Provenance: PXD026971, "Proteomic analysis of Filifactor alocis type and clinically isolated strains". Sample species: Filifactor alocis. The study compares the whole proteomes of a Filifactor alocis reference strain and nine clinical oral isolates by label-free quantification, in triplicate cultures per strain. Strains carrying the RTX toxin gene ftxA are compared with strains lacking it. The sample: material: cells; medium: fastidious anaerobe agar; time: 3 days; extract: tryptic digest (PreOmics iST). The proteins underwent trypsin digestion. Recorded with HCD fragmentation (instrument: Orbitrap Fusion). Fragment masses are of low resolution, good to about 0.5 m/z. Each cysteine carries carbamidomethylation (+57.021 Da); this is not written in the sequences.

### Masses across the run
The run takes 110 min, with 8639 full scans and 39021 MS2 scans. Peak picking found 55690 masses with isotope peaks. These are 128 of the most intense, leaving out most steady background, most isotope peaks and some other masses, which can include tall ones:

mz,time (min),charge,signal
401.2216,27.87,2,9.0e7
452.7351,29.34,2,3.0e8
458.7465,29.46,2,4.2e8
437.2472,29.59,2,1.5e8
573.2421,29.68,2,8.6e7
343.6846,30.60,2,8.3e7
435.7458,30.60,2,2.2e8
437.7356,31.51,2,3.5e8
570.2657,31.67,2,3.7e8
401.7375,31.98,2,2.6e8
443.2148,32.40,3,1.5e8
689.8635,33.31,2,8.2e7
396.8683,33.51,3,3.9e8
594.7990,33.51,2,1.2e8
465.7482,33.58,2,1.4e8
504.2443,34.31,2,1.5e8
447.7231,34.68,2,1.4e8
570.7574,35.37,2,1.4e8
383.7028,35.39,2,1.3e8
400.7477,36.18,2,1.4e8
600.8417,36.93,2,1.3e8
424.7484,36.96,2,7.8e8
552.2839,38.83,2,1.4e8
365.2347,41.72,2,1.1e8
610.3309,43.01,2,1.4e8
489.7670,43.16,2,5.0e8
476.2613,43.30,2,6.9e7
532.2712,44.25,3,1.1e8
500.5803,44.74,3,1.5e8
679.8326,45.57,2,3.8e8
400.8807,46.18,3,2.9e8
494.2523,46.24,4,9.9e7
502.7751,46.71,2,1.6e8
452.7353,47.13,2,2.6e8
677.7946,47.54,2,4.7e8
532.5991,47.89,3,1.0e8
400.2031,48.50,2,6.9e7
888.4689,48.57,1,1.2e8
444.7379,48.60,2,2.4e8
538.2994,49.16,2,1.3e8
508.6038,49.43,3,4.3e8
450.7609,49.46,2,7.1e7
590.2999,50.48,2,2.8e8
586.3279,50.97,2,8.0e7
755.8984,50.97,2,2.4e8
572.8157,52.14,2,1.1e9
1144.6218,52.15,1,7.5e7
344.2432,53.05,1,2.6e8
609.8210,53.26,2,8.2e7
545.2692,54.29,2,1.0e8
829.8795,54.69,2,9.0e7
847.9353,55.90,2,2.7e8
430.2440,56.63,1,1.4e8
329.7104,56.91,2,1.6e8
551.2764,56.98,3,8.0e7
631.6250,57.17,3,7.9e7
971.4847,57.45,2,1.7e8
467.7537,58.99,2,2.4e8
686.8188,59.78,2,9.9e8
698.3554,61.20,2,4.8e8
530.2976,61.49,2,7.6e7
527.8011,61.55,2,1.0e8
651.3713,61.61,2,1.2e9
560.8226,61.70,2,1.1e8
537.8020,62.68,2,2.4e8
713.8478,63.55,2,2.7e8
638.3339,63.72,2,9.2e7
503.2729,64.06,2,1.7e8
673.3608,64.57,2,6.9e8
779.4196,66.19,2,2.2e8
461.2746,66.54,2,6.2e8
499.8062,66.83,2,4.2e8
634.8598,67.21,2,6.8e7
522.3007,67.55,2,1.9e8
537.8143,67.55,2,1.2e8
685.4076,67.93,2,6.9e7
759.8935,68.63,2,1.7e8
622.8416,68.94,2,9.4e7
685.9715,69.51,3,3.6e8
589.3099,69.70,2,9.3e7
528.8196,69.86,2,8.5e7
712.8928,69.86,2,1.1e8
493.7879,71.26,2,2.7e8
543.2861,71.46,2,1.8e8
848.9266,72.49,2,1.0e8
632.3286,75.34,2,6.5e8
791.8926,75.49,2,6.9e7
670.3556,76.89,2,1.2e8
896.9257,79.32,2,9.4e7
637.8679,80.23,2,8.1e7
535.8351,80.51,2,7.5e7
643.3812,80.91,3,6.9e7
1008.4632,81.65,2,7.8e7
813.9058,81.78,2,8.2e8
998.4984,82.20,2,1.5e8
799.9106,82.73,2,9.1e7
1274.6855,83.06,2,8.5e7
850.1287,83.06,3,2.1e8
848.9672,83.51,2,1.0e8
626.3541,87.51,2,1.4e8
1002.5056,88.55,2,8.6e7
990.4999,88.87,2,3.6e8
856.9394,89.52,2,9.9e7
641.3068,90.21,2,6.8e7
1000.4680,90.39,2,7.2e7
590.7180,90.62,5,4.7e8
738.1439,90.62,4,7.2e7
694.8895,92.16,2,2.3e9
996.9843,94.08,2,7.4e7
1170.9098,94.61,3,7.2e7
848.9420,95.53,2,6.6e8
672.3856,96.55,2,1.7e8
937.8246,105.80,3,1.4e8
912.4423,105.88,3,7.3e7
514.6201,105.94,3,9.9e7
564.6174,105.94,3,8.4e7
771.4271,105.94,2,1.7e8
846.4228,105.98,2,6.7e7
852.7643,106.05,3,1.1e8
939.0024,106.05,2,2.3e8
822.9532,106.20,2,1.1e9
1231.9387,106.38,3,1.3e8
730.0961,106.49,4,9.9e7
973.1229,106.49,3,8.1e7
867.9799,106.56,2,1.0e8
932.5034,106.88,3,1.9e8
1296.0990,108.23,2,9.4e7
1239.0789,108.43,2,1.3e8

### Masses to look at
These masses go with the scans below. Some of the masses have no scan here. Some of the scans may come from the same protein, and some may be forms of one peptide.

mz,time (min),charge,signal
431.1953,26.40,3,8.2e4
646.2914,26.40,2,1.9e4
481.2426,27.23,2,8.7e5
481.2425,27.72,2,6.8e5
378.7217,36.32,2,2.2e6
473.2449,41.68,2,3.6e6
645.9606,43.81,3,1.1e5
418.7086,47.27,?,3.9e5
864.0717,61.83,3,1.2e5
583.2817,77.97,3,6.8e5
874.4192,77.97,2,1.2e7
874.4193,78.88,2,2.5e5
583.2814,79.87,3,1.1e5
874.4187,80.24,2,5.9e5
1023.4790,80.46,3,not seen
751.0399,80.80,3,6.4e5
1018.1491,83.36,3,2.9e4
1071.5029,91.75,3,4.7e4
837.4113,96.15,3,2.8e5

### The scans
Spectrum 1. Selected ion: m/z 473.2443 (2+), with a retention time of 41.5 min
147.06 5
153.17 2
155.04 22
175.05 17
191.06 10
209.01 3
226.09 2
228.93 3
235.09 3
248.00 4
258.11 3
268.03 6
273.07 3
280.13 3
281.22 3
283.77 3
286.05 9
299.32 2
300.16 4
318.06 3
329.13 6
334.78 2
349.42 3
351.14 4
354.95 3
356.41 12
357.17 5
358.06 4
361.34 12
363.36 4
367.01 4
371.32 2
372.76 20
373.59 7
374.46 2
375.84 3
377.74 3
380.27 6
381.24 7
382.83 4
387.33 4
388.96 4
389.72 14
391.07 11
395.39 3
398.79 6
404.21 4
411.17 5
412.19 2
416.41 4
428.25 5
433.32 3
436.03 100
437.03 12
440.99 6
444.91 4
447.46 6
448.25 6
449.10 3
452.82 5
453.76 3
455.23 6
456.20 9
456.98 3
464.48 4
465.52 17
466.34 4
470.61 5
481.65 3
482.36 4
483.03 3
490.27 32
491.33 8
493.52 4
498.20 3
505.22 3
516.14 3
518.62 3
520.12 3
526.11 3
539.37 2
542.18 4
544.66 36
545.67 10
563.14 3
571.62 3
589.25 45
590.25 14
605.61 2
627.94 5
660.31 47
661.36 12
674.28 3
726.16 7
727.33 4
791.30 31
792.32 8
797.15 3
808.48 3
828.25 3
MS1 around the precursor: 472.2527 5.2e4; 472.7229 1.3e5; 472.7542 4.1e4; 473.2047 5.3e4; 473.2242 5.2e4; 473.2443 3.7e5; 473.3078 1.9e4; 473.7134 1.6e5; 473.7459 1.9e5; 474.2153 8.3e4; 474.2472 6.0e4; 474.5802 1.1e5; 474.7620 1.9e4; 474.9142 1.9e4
Proposed sequence: GPMAVVTDR, 99%
Annotated peaks: b2 (155.04) | y1 (175.05) | a3 (258.11) | b3-H2O (268.03) | y2-NH3 (273.07) | b3 (286.05) | y3 (391.07) | b5 (456.20) | y4 (490.27) | y4 M+1 (491.33) | y5 (589.25) | y5 M+1 (590.25) | y6 (660.31) | y6 M+1 (661.36) | y7 (791.30) | y7 M+1 (792.32)

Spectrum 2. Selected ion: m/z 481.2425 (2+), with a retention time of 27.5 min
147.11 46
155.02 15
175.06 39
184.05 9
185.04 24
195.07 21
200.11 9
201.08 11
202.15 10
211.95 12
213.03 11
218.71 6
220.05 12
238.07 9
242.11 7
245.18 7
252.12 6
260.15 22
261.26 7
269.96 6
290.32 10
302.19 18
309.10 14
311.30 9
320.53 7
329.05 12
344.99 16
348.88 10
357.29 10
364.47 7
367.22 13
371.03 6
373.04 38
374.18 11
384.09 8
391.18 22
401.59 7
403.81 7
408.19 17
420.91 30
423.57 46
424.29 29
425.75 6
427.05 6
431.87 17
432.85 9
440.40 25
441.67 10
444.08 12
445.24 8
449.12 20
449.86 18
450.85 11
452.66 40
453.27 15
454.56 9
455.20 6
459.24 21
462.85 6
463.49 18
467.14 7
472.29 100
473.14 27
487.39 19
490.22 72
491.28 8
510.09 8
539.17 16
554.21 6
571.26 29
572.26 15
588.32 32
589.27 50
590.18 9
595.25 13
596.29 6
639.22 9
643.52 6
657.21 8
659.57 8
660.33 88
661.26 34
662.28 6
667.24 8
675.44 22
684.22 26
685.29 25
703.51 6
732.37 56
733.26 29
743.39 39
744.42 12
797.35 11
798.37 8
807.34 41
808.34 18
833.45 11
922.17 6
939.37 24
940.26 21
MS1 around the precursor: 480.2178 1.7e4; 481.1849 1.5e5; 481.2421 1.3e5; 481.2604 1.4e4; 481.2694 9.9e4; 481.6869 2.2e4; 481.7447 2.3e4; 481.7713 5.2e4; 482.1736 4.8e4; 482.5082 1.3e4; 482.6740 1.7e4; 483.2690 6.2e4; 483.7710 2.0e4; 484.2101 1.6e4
Compared with scan 1, this peptide measures about 16.00 Da heavier. Recurring here: that scan's b2, y1, y3, y4, y5 and y6. Moved by the same mass: that scan's b3 to 302.19, y7 to 807.34.
Proposed sequence: GPM[Oxidation]AVVTDR, 99%
Annotated peaks: b2 (155.02) | y1 (175.06) | b3 (302.19) | b4 (373.04) | y3 (391.18) | y8 2+ (452.66) | b5-NH3 (455.20) | precursor-H2O 2+ (472.29) | y4 (490.22) | y4 M+1 (491.28) | b6-NH3 (554.21) | b6 (571.26) | y5 (589.27) | y5 M+1 (590.18) | y6 (660.33) | y6 M+1 (661.26) | y7 (807.34) | y7 M+1 (808.34)

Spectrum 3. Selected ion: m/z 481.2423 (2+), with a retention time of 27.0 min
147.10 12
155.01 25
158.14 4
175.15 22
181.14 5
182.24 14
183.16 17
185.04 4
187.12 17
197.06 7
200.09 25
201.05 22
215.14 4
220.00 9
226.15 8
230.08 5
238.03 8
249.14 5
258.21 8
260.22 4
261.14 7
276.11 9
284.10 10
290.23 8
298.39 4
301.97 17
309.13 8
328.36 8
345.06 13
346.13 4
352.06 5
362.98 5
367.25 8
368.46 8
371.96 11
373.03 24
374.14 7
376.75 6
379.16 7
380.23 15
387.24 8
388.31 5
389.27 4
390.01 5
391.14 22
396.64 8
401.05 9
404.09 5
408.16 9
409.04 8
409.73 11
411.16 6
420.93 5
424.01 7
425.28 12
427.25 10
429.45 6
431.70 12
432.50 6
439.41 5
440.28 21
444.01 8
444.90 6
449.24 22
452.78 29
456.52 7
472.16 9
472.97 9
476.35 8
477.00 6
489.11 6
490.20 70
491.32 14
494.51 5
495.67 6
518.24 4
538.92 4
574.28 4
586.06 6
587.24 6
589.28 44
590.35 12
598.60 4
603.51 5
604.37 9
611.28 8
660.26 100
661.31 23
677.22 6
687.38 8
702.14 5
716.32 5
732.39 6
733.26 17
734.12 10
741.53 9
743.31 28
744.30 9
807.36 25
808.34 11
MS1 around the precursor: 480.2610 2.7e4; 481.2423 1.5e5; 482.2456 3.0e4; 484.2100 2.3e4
Same precursor as scan 2 and at about the same time. Recurring here: that scan's b4, y1, y3, y4, y5, y6, y7 and y8 2+.
Proposed sequence: GPM[Oxidation]AVVTDR, 99%
Annotated peaks: b2 (155.01) | y1 (175.15) | b3-H2O (284.10) | y2 (290.23) | b3 (301.97) | b4 (373.03) | y3 (391.14) | y8 2+ (452.78) | y4 (490.20) | y4 M+1 (491.32) | y5 (589.28) | y5 M+1 (590.35) | y6 (660.26) | y6 M+1 (661.31) | y7 (807.36) | y7 M+1 (808.34)

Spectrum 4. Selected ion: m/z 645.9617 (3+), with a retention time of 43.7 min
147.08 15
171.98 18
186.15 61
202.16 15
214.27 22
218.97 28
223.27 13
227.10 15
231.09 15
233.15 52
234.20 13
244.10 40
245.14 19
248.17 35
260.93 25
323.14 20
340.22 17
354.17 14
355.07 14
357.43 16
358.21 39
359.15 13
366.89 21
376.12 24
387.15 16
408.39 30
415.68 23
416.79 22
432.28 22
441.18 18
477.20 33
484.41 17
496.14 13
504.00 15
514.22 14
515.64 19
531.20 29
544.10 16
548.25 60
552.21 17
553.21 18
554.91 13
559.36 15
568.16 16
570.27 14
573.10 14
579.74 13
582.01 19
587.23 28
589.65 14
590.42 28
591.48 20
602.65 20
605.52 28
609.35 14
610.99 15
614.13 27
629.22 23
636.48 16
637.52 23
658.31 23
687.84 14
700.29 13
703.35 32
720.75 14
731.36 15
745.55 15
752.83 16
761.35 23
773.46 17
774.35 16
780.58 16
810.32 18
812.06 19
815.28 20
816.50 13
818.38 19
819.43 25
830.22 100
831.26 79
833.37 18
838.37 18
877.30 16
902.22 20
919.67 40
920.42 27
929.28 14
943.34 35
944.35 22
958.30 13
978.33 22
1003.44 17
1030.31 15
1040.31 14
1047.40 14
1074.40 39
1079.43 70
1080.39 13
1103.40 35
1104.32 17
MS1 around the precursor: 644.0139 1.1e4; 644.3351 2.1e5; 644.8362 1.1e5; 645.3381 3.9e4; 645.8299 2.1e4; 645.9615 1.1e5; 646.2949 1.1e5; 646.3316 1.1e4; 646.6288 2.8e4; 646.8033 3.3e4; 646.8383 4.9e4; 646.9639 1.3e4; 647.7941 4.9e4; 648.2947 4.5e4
Proposed sequence: PYGNVNSTCIGDYHNPK, 99%
Annotated peaks: y1 (147.08) | y2-NH3 (227.10) | a2 (233.15) | y2 (244.10) | y4 2+ (248.17) | y3 (358.21) | y3 M+1 (359.15) | y4-H2O (477.20) | b5 (531.20) | y9 2+ (552.21) | y10 2+ (602.65) | y5 (658.31) | y12 2+ (703.35) | y13 2+ (752.83) | y7 (830.22) | b8 (833.37) | y16 2+ (919.67) | y8 (943.34) | y8 M+1 (944.35) | y9 (1103.40) | y9 M+1 (1104.32)

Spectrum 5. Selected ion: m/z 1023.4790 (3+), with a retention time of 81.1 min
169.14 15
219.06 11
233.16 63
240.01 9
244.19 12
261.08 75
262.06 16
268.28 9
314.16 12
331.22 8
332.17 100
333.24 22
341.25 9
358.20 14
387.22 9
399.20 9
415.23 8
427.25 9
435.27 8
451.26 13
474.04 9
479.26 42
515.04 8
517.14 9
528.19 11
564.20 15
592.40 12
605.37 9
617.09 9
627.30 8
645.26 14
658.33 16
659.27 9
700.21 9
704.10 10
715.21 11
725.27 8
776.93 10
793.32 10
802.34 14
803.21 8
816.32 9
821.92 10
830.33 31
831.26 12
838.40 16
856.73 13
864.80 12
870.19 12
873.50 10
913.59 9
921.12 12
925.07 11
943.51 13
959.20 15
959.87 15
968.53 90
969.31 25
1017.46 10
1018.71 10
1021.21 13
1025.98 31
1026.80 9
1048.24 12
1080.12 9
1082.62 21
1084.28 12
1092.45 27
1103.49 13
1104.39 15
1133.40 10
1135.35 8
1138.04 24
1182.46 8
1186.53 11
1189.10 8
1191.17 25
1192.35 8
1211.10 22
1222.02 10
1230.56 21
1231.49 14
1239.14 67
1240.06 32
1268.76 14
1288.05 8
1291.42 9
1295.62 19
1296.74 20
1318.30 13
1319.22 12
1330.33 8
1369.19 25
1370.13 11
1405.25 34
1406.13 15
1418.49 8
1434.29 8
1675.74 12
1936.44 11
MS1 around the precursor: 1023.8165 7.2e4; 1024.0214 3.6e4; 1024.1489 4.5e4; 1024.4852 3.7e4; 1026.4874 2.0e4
Relative to scan 4, this peptide measures about 1132.55 Da heavier. Recurring here: that scan's y2, y3, y5, y7, y8 and y9.
Proposed sequence: M[Oxidation]IAFIGGAQIDPYGNVNSTCIGDYHNPK, 99%
Annotated peaks: a2 (233.16) | y2 (244.19) | b2 (261.08) | b3-H2O (314.16) | b3 (332.17) | y3 (358.20) | y6 2+ (387.22) | b4 (479.26) | b5 (592.40) | y5 (658.33) | y5 M+1 (659.27) | y7 (830.33) | y7 M+1 (831.26) | y15 2+ (838.40) | y8 (943.51) | y17 2+ (968.53) | y18 2+ (1025.98) | y19 2+ (1082.62) | y9 (1103.49) | b11 (1133.40) | y21 2+ (1182.46) | y10-H2O (1186.53) | b12 (1230.56) | b12 M+1 (1231.49) | y23 2+ (1239.14) | b24 2+ (1288.05) | y11 (1291.42) | y24 2+ (1295.62) | y25 2+ (1369.19) | y15 (1675.74)

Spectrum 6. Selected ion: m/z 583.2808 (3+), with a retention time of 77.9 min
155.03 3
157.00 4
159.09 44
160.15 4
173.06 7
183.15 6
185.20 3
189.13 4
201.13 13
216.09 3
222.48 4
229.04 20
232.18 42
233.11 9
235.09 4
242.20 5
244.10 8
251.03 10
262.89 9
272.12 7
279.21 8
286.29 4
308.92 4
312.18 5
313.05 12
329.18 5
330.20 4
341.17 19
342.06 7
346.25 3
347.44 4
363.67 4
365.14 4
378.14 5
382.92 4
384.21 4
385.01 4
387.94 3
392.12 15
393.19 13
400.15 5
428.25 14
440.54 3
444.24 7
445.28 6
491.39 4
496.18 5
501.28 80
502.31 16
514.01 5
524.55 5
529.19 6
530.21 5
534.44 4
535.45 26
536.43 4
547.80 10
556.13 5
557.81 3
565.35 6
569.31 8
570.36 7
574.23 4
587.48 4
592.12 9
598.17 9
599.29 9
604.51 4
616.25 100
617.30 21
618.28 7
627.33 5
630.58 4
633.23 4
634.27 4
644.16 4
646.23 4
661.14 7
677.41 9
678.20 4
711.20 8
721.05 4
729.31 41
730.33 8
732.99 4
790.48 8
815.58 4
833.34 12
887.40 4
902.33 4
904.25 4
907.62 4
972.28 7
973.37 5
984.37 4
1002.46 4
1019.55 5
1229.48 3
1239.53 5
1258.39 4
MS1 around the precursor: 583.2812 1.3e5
Proposed sequence: IDYVTSPGWIDGPDGR, 99%
Annotated peaks: imm. W (159.09) | a2 (201.13) | b2 (229.04) | y2 (232.18) | y5 2+ (251.03) | b3 (392.12) | y4 (444.24) | y5 (501.28) | y5 M+1 (502.31) | y10 2+ (535.45) | b5-H2O (574.23) | b5 (592.12) | y6-H2O (598.17) | y6 (616.25) | y6 M+1 (617.30) | y7-H2O (711.20) | y7 (729.31) | y7 M+1 (730.33) | b8 (833.34) | b9 (1019.55)

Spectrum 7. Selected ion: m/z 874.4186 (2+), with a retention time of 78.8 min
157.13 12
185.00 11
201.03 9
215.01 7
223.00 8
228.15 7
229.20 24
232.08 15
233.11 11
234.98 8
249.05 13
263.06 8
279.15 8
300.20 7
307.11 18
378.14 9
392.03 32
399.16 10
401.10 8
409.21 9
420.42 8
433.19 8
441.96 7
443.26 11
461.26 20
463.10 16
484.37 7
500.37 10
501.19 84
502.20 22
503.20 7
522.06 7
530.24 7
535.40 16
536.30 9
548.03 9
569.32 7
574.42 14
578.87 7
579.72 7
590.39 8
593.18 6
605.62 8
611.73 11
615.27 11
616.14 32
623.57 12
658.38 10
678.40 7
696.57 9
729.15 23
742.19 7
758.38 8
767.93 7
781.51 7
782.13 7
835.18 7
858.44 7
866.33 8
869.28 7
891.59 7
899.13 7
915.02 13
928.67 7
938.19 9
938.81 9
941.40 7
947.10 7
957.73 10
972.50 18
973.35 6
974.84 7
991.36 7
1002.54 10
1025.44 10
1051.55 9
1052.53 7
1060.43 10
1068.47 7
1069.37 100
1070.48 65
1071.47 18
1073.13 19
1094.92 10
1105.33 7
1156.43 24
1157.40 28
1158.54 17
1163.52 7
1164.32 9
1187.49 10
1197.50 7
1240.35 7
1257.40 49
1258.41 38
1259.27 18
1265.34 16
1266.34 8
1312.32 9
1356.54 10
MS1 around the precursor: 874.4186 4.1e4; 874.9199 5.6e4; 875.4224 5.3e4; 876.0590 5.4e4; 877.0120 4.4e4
The same neutral mass as scan 6, in a different charge state. Recurring here: that scan's b2, b3, y2, y5, y6, y7 and y10 2+.
Proposed sequence: IDYVTSPGWIDGPDGR, 99%
Annotated peaks: y1-H2O (157.13) | a2 (201.03) | y2-NH3 (215.01) | b2 (229.20) | y2 (232.08) | b3 (392.03) | a4 (463.10) | y5 (501.19) | y5 M+1 (502.20) | y10 2+ (535.40) | y11 2+ (578.87) | y6 (616.14) | y7 (729.15) | b7-H2O (758.38) | y9 (972.50) | y9 M+1 (973.35) | a9 (991.36) | y10 (1069.37) | y10 M+1 (1070.48) | y11 (1156.43) | y12-NH3 (1240.35) | y12 (1257.40) | y12 M+1 (1258.41) | y13 (1356.54)

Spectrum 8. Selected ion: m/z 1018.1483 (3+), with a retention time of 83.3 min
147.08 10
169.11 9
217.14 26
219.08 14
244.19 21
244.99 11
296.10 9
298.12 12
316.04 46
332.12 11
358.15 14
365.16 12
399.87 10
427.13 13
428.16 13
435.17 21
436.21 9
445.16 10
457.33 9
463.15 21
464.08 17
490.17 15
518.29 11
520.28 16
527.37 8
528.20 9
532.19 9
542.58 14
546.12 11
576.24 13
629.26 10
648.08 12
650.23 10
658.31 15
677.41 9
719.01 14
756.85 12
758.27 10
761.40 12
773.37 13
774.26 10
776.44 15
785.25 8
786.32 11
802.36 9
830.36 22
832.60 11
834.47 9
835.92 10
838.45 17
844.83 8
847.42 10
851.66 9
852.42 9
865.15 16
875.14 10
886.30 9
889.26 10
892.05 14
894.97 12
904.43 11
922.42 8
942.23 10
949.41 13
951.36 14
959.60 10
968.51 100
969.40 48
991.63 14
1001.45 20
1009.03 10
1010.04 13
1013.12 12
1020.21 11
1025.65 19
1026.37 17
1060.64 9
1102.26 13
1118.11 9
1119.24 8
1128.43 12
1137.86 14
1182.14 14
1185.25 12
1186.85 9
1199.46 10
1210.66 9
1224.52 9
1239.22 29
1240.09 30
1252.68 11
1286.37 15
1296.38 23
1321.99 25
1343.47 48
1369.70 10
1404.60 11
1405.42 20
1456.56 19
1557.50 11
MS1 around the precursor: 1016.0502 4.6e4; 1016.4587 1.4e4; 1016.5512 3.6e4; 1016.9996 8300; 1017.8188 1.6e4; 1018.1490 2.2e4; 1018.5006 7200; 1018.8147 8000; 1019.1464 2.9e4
Against scan 5, the neutral mass is about 15.99 Da lighter. The peaks in common include that scan's y2, y3, y5, y7, y15 2+, y17 2+, y21 2+ and y23 2+. Moved by the same mass: that scan's b3 to 316.04, b4 to 463.15, b5 to 576.24.
Proposed sequence: MIAFIGGAQIDPYGNVNSTCIGDYHNPK, 99%
Annotated peaks: y1 (147.08) | a2 (217.14) | y2 (244.19) | b3-H2O (298.12) | b3 (316.04) | y3 (358.15) | b4-H2O or b9 2+ (445.16) | b4 (463.15) | b5 (576.24) | y5 (658.31) | b8 (761.40) | y6 (773.37) | y7 (830.36) | y15 2+ (838.45) | y17 2+ (968.51) | y21 2+ (1182.14) | y22 2+ (1210.66) | y23 2+ (1239.22) | y26 2+ (1404.60) | y12 or b26 2+ (1405.42)

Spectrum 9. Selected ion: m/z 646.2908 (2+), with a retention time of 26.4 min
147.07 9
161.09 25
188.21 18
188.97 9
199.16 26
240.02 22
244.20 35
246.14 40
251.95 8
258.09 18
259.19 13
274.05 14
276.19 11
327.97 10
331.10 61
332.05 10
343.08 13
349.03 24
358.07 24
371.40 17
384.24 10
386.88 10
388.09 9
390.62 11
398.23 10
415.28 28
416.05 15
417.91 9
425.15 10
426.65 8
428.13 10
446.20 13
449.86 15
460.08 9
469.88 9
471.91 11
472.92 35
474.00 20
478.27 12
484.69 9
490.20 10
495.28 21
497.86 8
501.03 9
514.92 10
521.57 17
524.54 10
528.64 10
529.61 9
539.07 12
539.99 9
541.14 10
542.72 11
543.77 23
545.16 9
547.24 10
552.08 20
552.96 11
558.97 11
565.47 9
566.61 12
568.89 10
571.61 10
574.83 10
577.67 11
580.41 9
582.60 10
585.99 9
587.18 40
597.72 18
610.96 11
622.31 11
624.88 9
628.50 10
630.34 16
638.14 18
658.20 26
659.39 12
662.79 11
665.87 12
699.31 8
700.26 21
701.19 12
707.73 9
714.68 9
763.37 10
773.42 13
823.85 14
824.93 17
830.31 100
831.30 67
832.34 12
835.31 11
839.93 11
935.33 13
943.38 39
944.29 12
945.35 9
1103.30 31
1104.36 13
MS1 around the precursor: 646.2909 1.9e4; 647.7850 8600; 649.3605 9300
Relative to scan 4, the neutral mass is about 644.30 Da lighter. Recurring here: that scan's y1, y2, y3, y5, y7, y8 and y9.
Proposed sequence: STCIGDYHNPK, 99%
Annotated peaks: y1 (147.07) | a2 (161.09) | y2 (244.20) | b3-H2O (331.10) | b3 (349.03) | y3 (358.07) | y4 (495.28) | y5 (658.20) | y5 M+1 (659.39) | y6 (773.42) | y7 (830.31) | y7 M+1 (831.30) | y8 (943.38) | y8 M+1 (944.29) | y9 (1103.30) | y9 M+1 (1104.36)

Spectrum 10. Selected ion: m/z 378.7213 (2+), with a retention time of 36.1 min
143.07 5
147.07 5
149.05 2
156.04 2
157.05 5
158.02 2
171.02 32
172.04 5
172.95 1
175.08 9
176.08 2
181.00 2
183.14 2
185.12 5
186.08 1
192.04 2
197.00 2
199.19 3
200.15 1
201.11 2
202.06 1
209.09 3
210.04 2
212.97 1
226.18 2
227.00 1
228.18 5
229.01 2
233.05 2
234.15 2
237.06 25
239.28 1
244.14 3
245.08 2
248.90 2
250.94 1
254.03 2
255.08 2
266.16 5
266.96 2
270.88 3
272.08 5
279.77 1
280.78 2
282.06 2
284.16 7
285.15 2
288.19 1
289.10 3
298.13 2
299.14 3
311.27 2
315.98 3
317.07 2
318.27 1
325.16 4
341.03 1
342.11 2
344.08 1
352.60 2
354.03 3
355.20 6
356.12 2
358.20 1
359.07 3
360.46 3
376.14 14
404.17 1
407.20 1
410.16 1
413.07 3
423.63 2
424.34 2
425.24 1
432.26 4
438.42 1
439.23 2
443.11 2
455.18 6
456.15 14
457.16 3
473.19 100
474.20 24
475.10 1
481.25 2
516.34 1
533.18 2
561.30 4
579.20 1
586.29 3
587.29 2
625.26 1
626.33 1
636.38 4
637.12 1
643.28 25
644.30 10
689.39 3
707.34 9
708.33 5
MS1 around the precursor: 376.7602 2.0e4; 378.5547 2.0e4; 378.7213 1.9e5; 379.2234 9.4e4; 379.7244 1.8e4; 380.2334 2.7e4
Proposed sequence: LGLPSNR, 99%
Annotated peaks: a2 (143.07) | y1-H2O (157.05) | b2 (171.02) | y1 (175.08) | y4 2+ (237.06) | b3-H2O (266.16) | y2-NH3 (272.08) | b3 (284.16) | y2 (289.10) | y3-NH3 (359.07) | y3 (376.14) | y4-H2O (455.18) | y4-NH3 (456.15) | y4-NH3 M+1 (457.16) | y4 (473.19) | y4 M+1 (474.20) | y5 (586.29) | y6 (643.28) | y6 M+1 (644.30)

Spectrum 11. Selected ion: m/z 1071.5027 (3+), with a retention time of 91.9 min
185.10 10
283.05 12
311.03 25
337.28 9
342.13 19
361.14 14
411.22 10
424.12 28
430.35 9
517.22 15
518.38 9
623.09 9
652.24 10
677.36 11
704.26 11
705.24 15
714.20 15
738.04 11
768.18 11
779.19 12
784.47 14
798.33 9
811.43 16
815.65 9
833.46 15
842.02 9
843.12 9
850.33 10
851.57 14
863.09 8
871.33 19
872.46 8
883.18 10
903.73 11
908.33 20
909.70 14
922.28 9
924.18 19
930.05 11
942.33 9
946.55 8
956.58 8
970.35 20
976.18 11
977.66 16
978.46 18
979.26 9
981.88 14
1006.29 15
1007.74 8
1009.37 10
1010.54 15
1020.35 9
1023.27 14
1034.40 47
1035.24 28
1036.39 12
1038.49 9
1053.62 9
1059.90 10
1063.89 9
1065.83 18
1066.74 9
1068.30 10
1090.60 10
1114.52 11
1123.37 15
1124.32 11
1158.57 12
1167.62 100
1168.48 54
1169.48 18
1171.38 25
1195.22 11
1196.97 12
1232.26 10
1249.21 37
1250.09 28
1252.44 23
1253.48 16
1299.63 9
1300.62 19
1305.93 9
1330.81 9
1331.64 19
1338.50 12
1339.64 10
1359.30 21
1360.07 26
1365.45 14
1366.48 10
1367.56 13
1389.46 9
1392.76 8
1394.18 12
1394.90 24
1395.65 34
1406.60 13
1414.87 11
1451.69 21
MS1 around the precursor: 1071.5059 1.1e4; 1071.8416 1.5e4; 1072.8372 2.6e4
Proposed sequence: unidentified

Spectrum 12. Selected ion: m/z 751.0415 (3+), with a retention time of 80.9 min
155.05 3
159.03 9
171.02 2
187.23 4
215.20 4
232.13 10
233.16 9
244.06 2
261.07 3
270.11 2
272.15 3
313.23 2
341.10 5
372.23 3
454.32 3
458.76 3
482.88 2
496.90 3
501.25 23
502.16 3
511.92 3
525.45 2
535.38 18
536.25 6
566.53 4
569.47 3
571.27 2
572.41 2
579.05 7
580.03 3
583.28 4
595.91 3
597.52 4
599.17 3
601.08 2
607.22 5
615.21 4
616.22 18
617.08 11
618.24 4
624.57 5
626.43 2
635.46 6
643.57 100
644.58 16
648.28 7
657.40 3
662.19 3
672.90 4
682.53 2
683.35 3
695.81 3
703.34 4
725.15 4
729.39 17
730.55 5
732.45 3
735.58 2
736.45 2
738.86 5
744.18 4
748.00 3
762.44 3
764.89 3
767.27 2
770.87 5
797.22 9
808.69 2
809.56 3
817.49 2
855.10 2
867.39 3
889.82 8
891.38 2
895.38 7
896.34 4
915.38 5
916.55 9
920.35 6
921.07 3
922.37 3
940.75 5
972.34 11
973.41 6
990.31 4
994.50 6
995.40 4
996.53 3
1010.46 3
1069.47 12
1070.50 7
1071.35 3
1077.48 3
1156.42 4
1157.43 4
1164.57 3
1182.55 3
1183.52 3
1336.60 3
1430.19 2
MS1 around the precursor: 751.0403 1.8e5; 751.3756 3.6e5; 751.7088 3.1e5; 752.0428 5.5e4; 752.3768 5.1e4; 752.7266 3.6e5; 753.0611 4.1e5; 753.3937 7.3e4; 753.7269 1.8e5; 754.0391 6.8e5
Against scan 7, this peptide measures about 503.28 Da heavier. Shared peaks include that scan's y2, y5, y6, y7, y9, y10, y10 2+ and y11. Shifted by that mass: that scan's b2 to 732.45 (b6 here), b3 to 895.38 (b7 here).
Proposed sequence: FIDKIDYVTSPGWIDGPDGR, 99%
Annotated peaks: imm. W (159.03) | y2 (232.13) | b2 (261.07) | y5 (501.25) | y5 M+1 (502.16) | y10 2+ (535.38) | y6 (616.22) | y7 (729.39) | y7 M+1 (730.55) | b6 (732.45) | b7 (895.38) | b7 M+1 (896.34) | y8 (915.38) | y9 (972.34) | y9 M+1 (973.41) | b8 (994.50) | b8 M+1 (995.40) | b18 2+ (1010.46) | y10 (1069.47) | y10 M+1 (1070.50) | b9-H2O (1077.48) | y11 (1156.42) | b10-H2O (1164.57) | b10 (1182.55) | b12 (1336.60)

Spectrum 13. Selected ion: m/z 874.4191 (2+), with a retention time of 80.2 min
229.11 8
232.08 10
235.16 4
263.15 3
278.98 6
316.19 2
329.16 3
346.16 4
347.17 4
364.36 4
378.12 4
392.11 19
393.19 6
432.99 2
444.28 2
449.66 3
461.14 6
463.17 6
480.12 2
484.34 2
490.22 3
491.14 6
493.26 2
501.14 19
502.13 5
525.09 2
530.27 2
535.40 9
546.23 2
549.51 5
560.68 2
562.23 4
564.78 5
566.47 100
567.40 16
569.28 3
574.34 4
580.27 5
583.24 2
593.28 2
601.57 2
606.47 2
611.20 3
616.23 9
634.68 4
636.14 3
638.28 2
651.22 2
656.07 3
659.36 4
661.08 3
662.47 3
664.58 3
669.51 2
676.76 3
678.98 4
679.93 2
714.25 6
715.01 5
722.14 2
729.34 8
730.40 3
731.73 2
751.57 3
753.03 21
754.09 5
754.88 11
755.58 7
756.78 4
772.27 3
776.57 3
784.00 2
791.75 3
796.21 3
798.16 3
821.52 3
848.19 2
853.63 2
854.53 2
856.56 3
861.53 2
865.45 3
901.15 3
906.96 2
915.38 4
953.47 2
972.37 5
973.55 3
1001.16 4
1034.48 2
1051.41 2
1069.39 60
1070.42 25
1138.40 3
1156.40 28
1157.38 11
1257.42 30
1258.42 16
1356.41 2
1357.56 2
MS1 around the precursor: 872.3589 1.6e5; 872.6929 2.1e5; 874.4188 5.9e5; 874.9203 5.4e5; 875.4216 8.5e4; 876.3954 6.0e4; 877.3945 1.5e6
Same precursor as scan 7. Recurring here: scan 7's y5, y6, y7, y9, y10, y10 2+, y11 and y12.
Proposed sequence: IDYVTSPGWIDGPDGR, 99%
Annotated peaks: b2 (229.11) | y2 (232.08) | y3-H2O (329.16) | y3 (347.17) | b3 (392.11) | b3 M+1 (393.19) | y4 (444.28) | a4 (463.17) | b4 (491.14) | y5 (501.14) | y5 M+1 (502.13) | y10 2+ (535.40) | y6 (616.23) | a6 (651.22) | y7 (729.34) | y7 M+1 (730.40) | y8 (915.38) | y9 (972.37) | y9 M+1 (973.55) | y10-H2O (1051.41) | y10 (1069.39) | y10 M+1 (1070.42) | y11-H2O (1138.40) | y11 (1156.40) | y11 M+1 (1157.38) | y12 (1257.42) | y12 M+1 (1258.42)

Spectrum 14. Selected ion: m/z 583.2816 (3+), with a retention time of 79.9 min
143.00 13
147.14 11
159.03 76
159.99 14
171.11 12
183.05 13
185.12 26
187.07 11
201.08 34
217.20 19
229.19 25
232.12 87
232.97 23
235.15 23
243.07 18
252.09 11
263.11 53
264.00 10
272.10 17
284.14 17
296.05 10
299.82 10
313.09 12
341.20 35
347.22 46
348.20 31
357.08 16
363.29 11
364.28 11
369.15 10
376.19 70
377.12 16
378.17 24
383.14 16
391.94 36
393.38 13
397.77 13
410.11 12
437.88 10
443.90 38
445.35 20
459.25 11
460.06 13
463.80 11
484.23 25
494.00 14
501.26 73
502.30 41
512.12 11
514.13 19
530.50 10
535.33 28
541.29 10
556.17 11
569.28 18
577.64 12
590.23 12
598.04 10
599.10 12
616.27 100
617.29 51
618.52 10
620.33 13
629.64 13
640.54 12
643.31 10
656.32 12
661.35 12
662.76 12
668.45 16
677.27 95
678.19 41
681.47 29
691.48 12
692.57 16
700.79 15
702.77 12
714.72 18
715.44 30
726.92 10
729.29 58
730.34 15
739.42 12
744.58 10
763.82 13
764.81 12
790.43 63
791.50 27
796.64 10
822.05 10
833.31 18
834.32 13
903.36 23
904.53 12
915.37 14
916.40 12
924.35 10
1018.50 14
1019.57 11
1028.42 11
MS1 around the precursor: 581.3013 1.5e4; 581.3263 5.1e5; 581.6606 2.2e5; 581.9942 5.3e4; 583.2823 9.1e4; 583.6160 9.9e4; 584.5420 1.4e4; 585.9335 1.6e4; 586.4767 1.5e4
The same neutral mass as scan 7, in a different charge state. Recurring here: scan 7's b2, b3, y2, y5, y6, y7 and y10 2+.
Proposed sequence: IDYVTSPGWIDGPDGR, 99%
Annotated peaks: imm. W (159.03) | a2 (201.08) | b2 (229.19) | y2 (232.12) | y3 (347.22) | b3 (391.94) | y5 (501.26) | y10 2+ (535.33) | y6 (616.27) | y6 M+1 (617.29) | b6-H2O (661.35) | y7 (729.29) | y7 M+1 (730.34) | b8 (833.31) | y8 (915.37)

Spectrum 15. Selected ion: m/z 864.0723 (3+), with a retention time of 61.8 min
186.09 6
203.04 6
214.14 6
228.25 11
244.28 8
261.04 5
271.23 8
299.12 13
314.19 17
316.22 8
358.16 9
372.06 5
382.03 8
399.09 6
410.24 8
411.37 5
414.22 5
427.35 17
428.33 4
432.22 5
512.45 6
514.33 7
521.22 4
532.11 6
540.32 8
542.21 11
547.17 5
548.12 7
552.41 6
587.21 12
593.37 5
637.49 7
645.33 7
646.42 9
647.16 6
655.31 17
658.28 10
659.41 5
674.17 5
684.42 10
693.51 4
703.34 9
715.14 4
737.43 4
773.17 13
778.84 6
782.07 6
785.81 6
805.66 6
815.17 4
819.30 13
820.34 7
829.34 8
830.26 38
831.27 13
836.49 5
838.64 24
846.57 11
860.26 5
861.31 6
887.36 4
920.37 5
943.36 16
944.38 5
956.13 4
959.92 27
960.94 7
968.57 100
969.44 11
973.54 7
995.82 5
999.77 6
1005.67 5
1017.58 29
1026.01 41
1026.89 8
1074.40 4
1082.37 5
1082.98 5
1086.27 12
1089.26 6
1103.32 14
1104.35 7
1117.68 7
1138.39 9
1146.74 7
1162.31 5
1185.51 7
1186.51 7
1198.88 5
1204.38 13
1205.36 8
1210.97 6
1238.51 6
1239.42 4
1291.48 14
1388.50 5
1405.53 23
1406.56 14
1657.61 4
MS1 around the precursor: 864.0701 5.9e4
Against scan 8, this peptide measures about 462.23 Da lighter. Recurring here: that scan's y3, y5, y6, y7, y15 2+ and y17 2+. Moved by the same mass: that scan's b8 to 299.12 (b4 here).
Proposed sequence: IGGAQIDPYGNVNSTCIGDYHNPK, 99%
Annotated peaks: b3 (228.25) | b4 (299.12) | y3 (358.16) | b5 (427.35) | b5 M+1 (428.33) | b6 (540.32) | b12 2+ (593.37) | y11 2+ (646.42) | b7 (655.31) | y5 (658.28) | y5 M+1 (659.41) | y18 3+ (684.42) | y12 2+ (703.34) | y6 (773.17) | y15-H2O 2+ (829.34) | y7 (830.26) | y7 M+1 (831.27) | y15 2+ (838.64) | y8 (943.36) | y8 M+1 (944.38) | y17-NH3 2+ or y17-H2O 2+ (959.92) | y17 2+ (968.57) | y18 2+ (1026.01) | y19 2+ (1082.37) | b11 or y9-NH3 (1086.27) | y9 (1103.32) | y9 M+1 (1104.35) | b12 (1185.51) | y10-H2O (1186.51) | y10 (1204.38) | y10 M+1 (1205.36) | y11 (1291.48) | y12 (1405.53) | y12 M+1 (1406.56)

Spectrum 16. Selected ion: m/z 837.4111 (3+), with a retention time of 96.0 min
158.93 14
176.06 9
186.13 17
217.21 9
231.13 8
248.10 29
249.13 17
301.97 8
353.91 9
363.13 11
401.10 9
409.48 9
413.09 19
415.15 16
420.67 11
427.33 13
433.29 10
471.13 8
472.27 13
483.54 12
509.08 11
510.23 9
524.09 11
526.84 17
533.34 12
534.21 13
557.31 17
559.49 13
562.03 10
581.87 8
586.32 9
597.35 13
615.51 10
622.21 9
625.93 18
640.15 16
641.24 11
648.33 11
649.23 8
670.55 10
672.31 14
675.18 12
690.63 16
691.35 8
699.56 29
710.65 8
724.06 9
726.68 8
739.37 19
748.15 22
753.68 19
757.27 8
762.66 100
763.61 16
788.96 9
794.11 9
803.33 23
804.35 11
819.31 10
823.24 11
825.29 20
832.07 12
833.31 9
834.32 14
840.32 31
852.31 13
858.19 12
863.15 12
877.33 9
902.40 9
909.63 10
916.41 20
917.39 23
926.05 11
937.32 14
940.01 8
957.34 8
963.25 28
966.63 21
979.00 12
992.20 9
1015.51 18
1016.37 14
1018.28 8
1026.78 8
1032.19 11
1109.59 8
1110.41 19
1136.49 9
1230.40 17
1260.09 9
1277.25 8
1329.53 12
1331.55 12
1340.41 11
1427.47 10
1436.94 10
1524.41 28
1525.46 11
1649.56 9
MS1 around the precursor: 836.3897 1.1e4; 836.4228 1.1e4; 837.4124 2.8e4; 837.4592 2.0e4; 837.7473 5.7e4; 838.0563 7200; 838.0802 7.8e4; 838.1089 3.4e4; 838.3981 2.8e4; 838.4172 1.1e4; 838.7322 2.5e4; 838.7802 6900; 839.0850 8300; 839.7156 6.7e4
Proposed sequence: FTGSGGANGIATFVNTVIMMQHEK, 99%
Annotated peaks: b2-H2O (231.13) | y3 (413.09) | y5 (672.31) | y12 2+ or b16-H2O 2+ (739.37) | y6 (803.33) | y6 M+1 (804.35) | y7 (916.41) | y8 (1015.51) | y8 M+1 (1016.37) | y11 (1329.53)

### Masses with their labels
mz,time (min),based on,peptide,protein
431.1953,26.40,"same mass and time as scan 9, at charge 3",STCIGDYHNPK,gctB
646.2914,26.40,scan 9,STCIGDYHNPK,gctB
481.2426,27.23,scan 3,GPM[Oxidation]AVVTDR,gctB
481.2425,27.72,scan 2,GPM[Oxidation]AVVTDR,gctB
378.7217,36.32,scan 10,LGLPSNR,gctB
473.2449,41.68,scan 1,GPMAVVTDR,gctB
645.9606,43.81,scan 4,PYGNVNSTCIGDYHNPK,gctB
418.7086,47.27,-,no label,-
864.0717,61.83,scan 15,IGGAQIDPYGNVNSTCIGDYHNPK,gctB
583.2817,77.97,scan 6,IDYVTSPGWIDGPDGR,gctB
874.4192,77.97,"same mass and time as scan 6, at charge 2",IDYVTSPGWIDGPDGR,gctB
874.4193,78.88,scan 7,IDYVTSPGWIDGPDGR,gctB
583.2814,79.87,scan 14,IDYVTSPGWIDGPDGR,gctB
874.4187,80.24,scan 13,IDYVTSPGWIDGPDGR,gctB
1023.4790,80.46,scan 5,M[Oxidation]IAFIGGAQIDPYGNVNSTCIGDYHNPK,gctB
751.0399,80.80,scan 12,FIDKIDYVTSPGWIDGPDGR,gctB
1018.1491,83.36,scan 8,MIAFIGGAQIDPYGNVNSTCIGDYHNPK,gctB
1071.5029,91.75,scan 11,no label,-
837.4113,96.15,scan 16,FTGSGGANGIATFVNTVIMMQHEK,gctB

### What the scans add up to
- Scans 1, 2, 3, 4, 5, 6, 7, 8, 9, 10, 12, 13, 14, 15 and 16: 9 peptides of Glutaconate CoA-transferase subunit B (gctB, D6GTN2). These scans cover residues 102-129, 132-155, 158-177 and 180-195 of its 265 residues.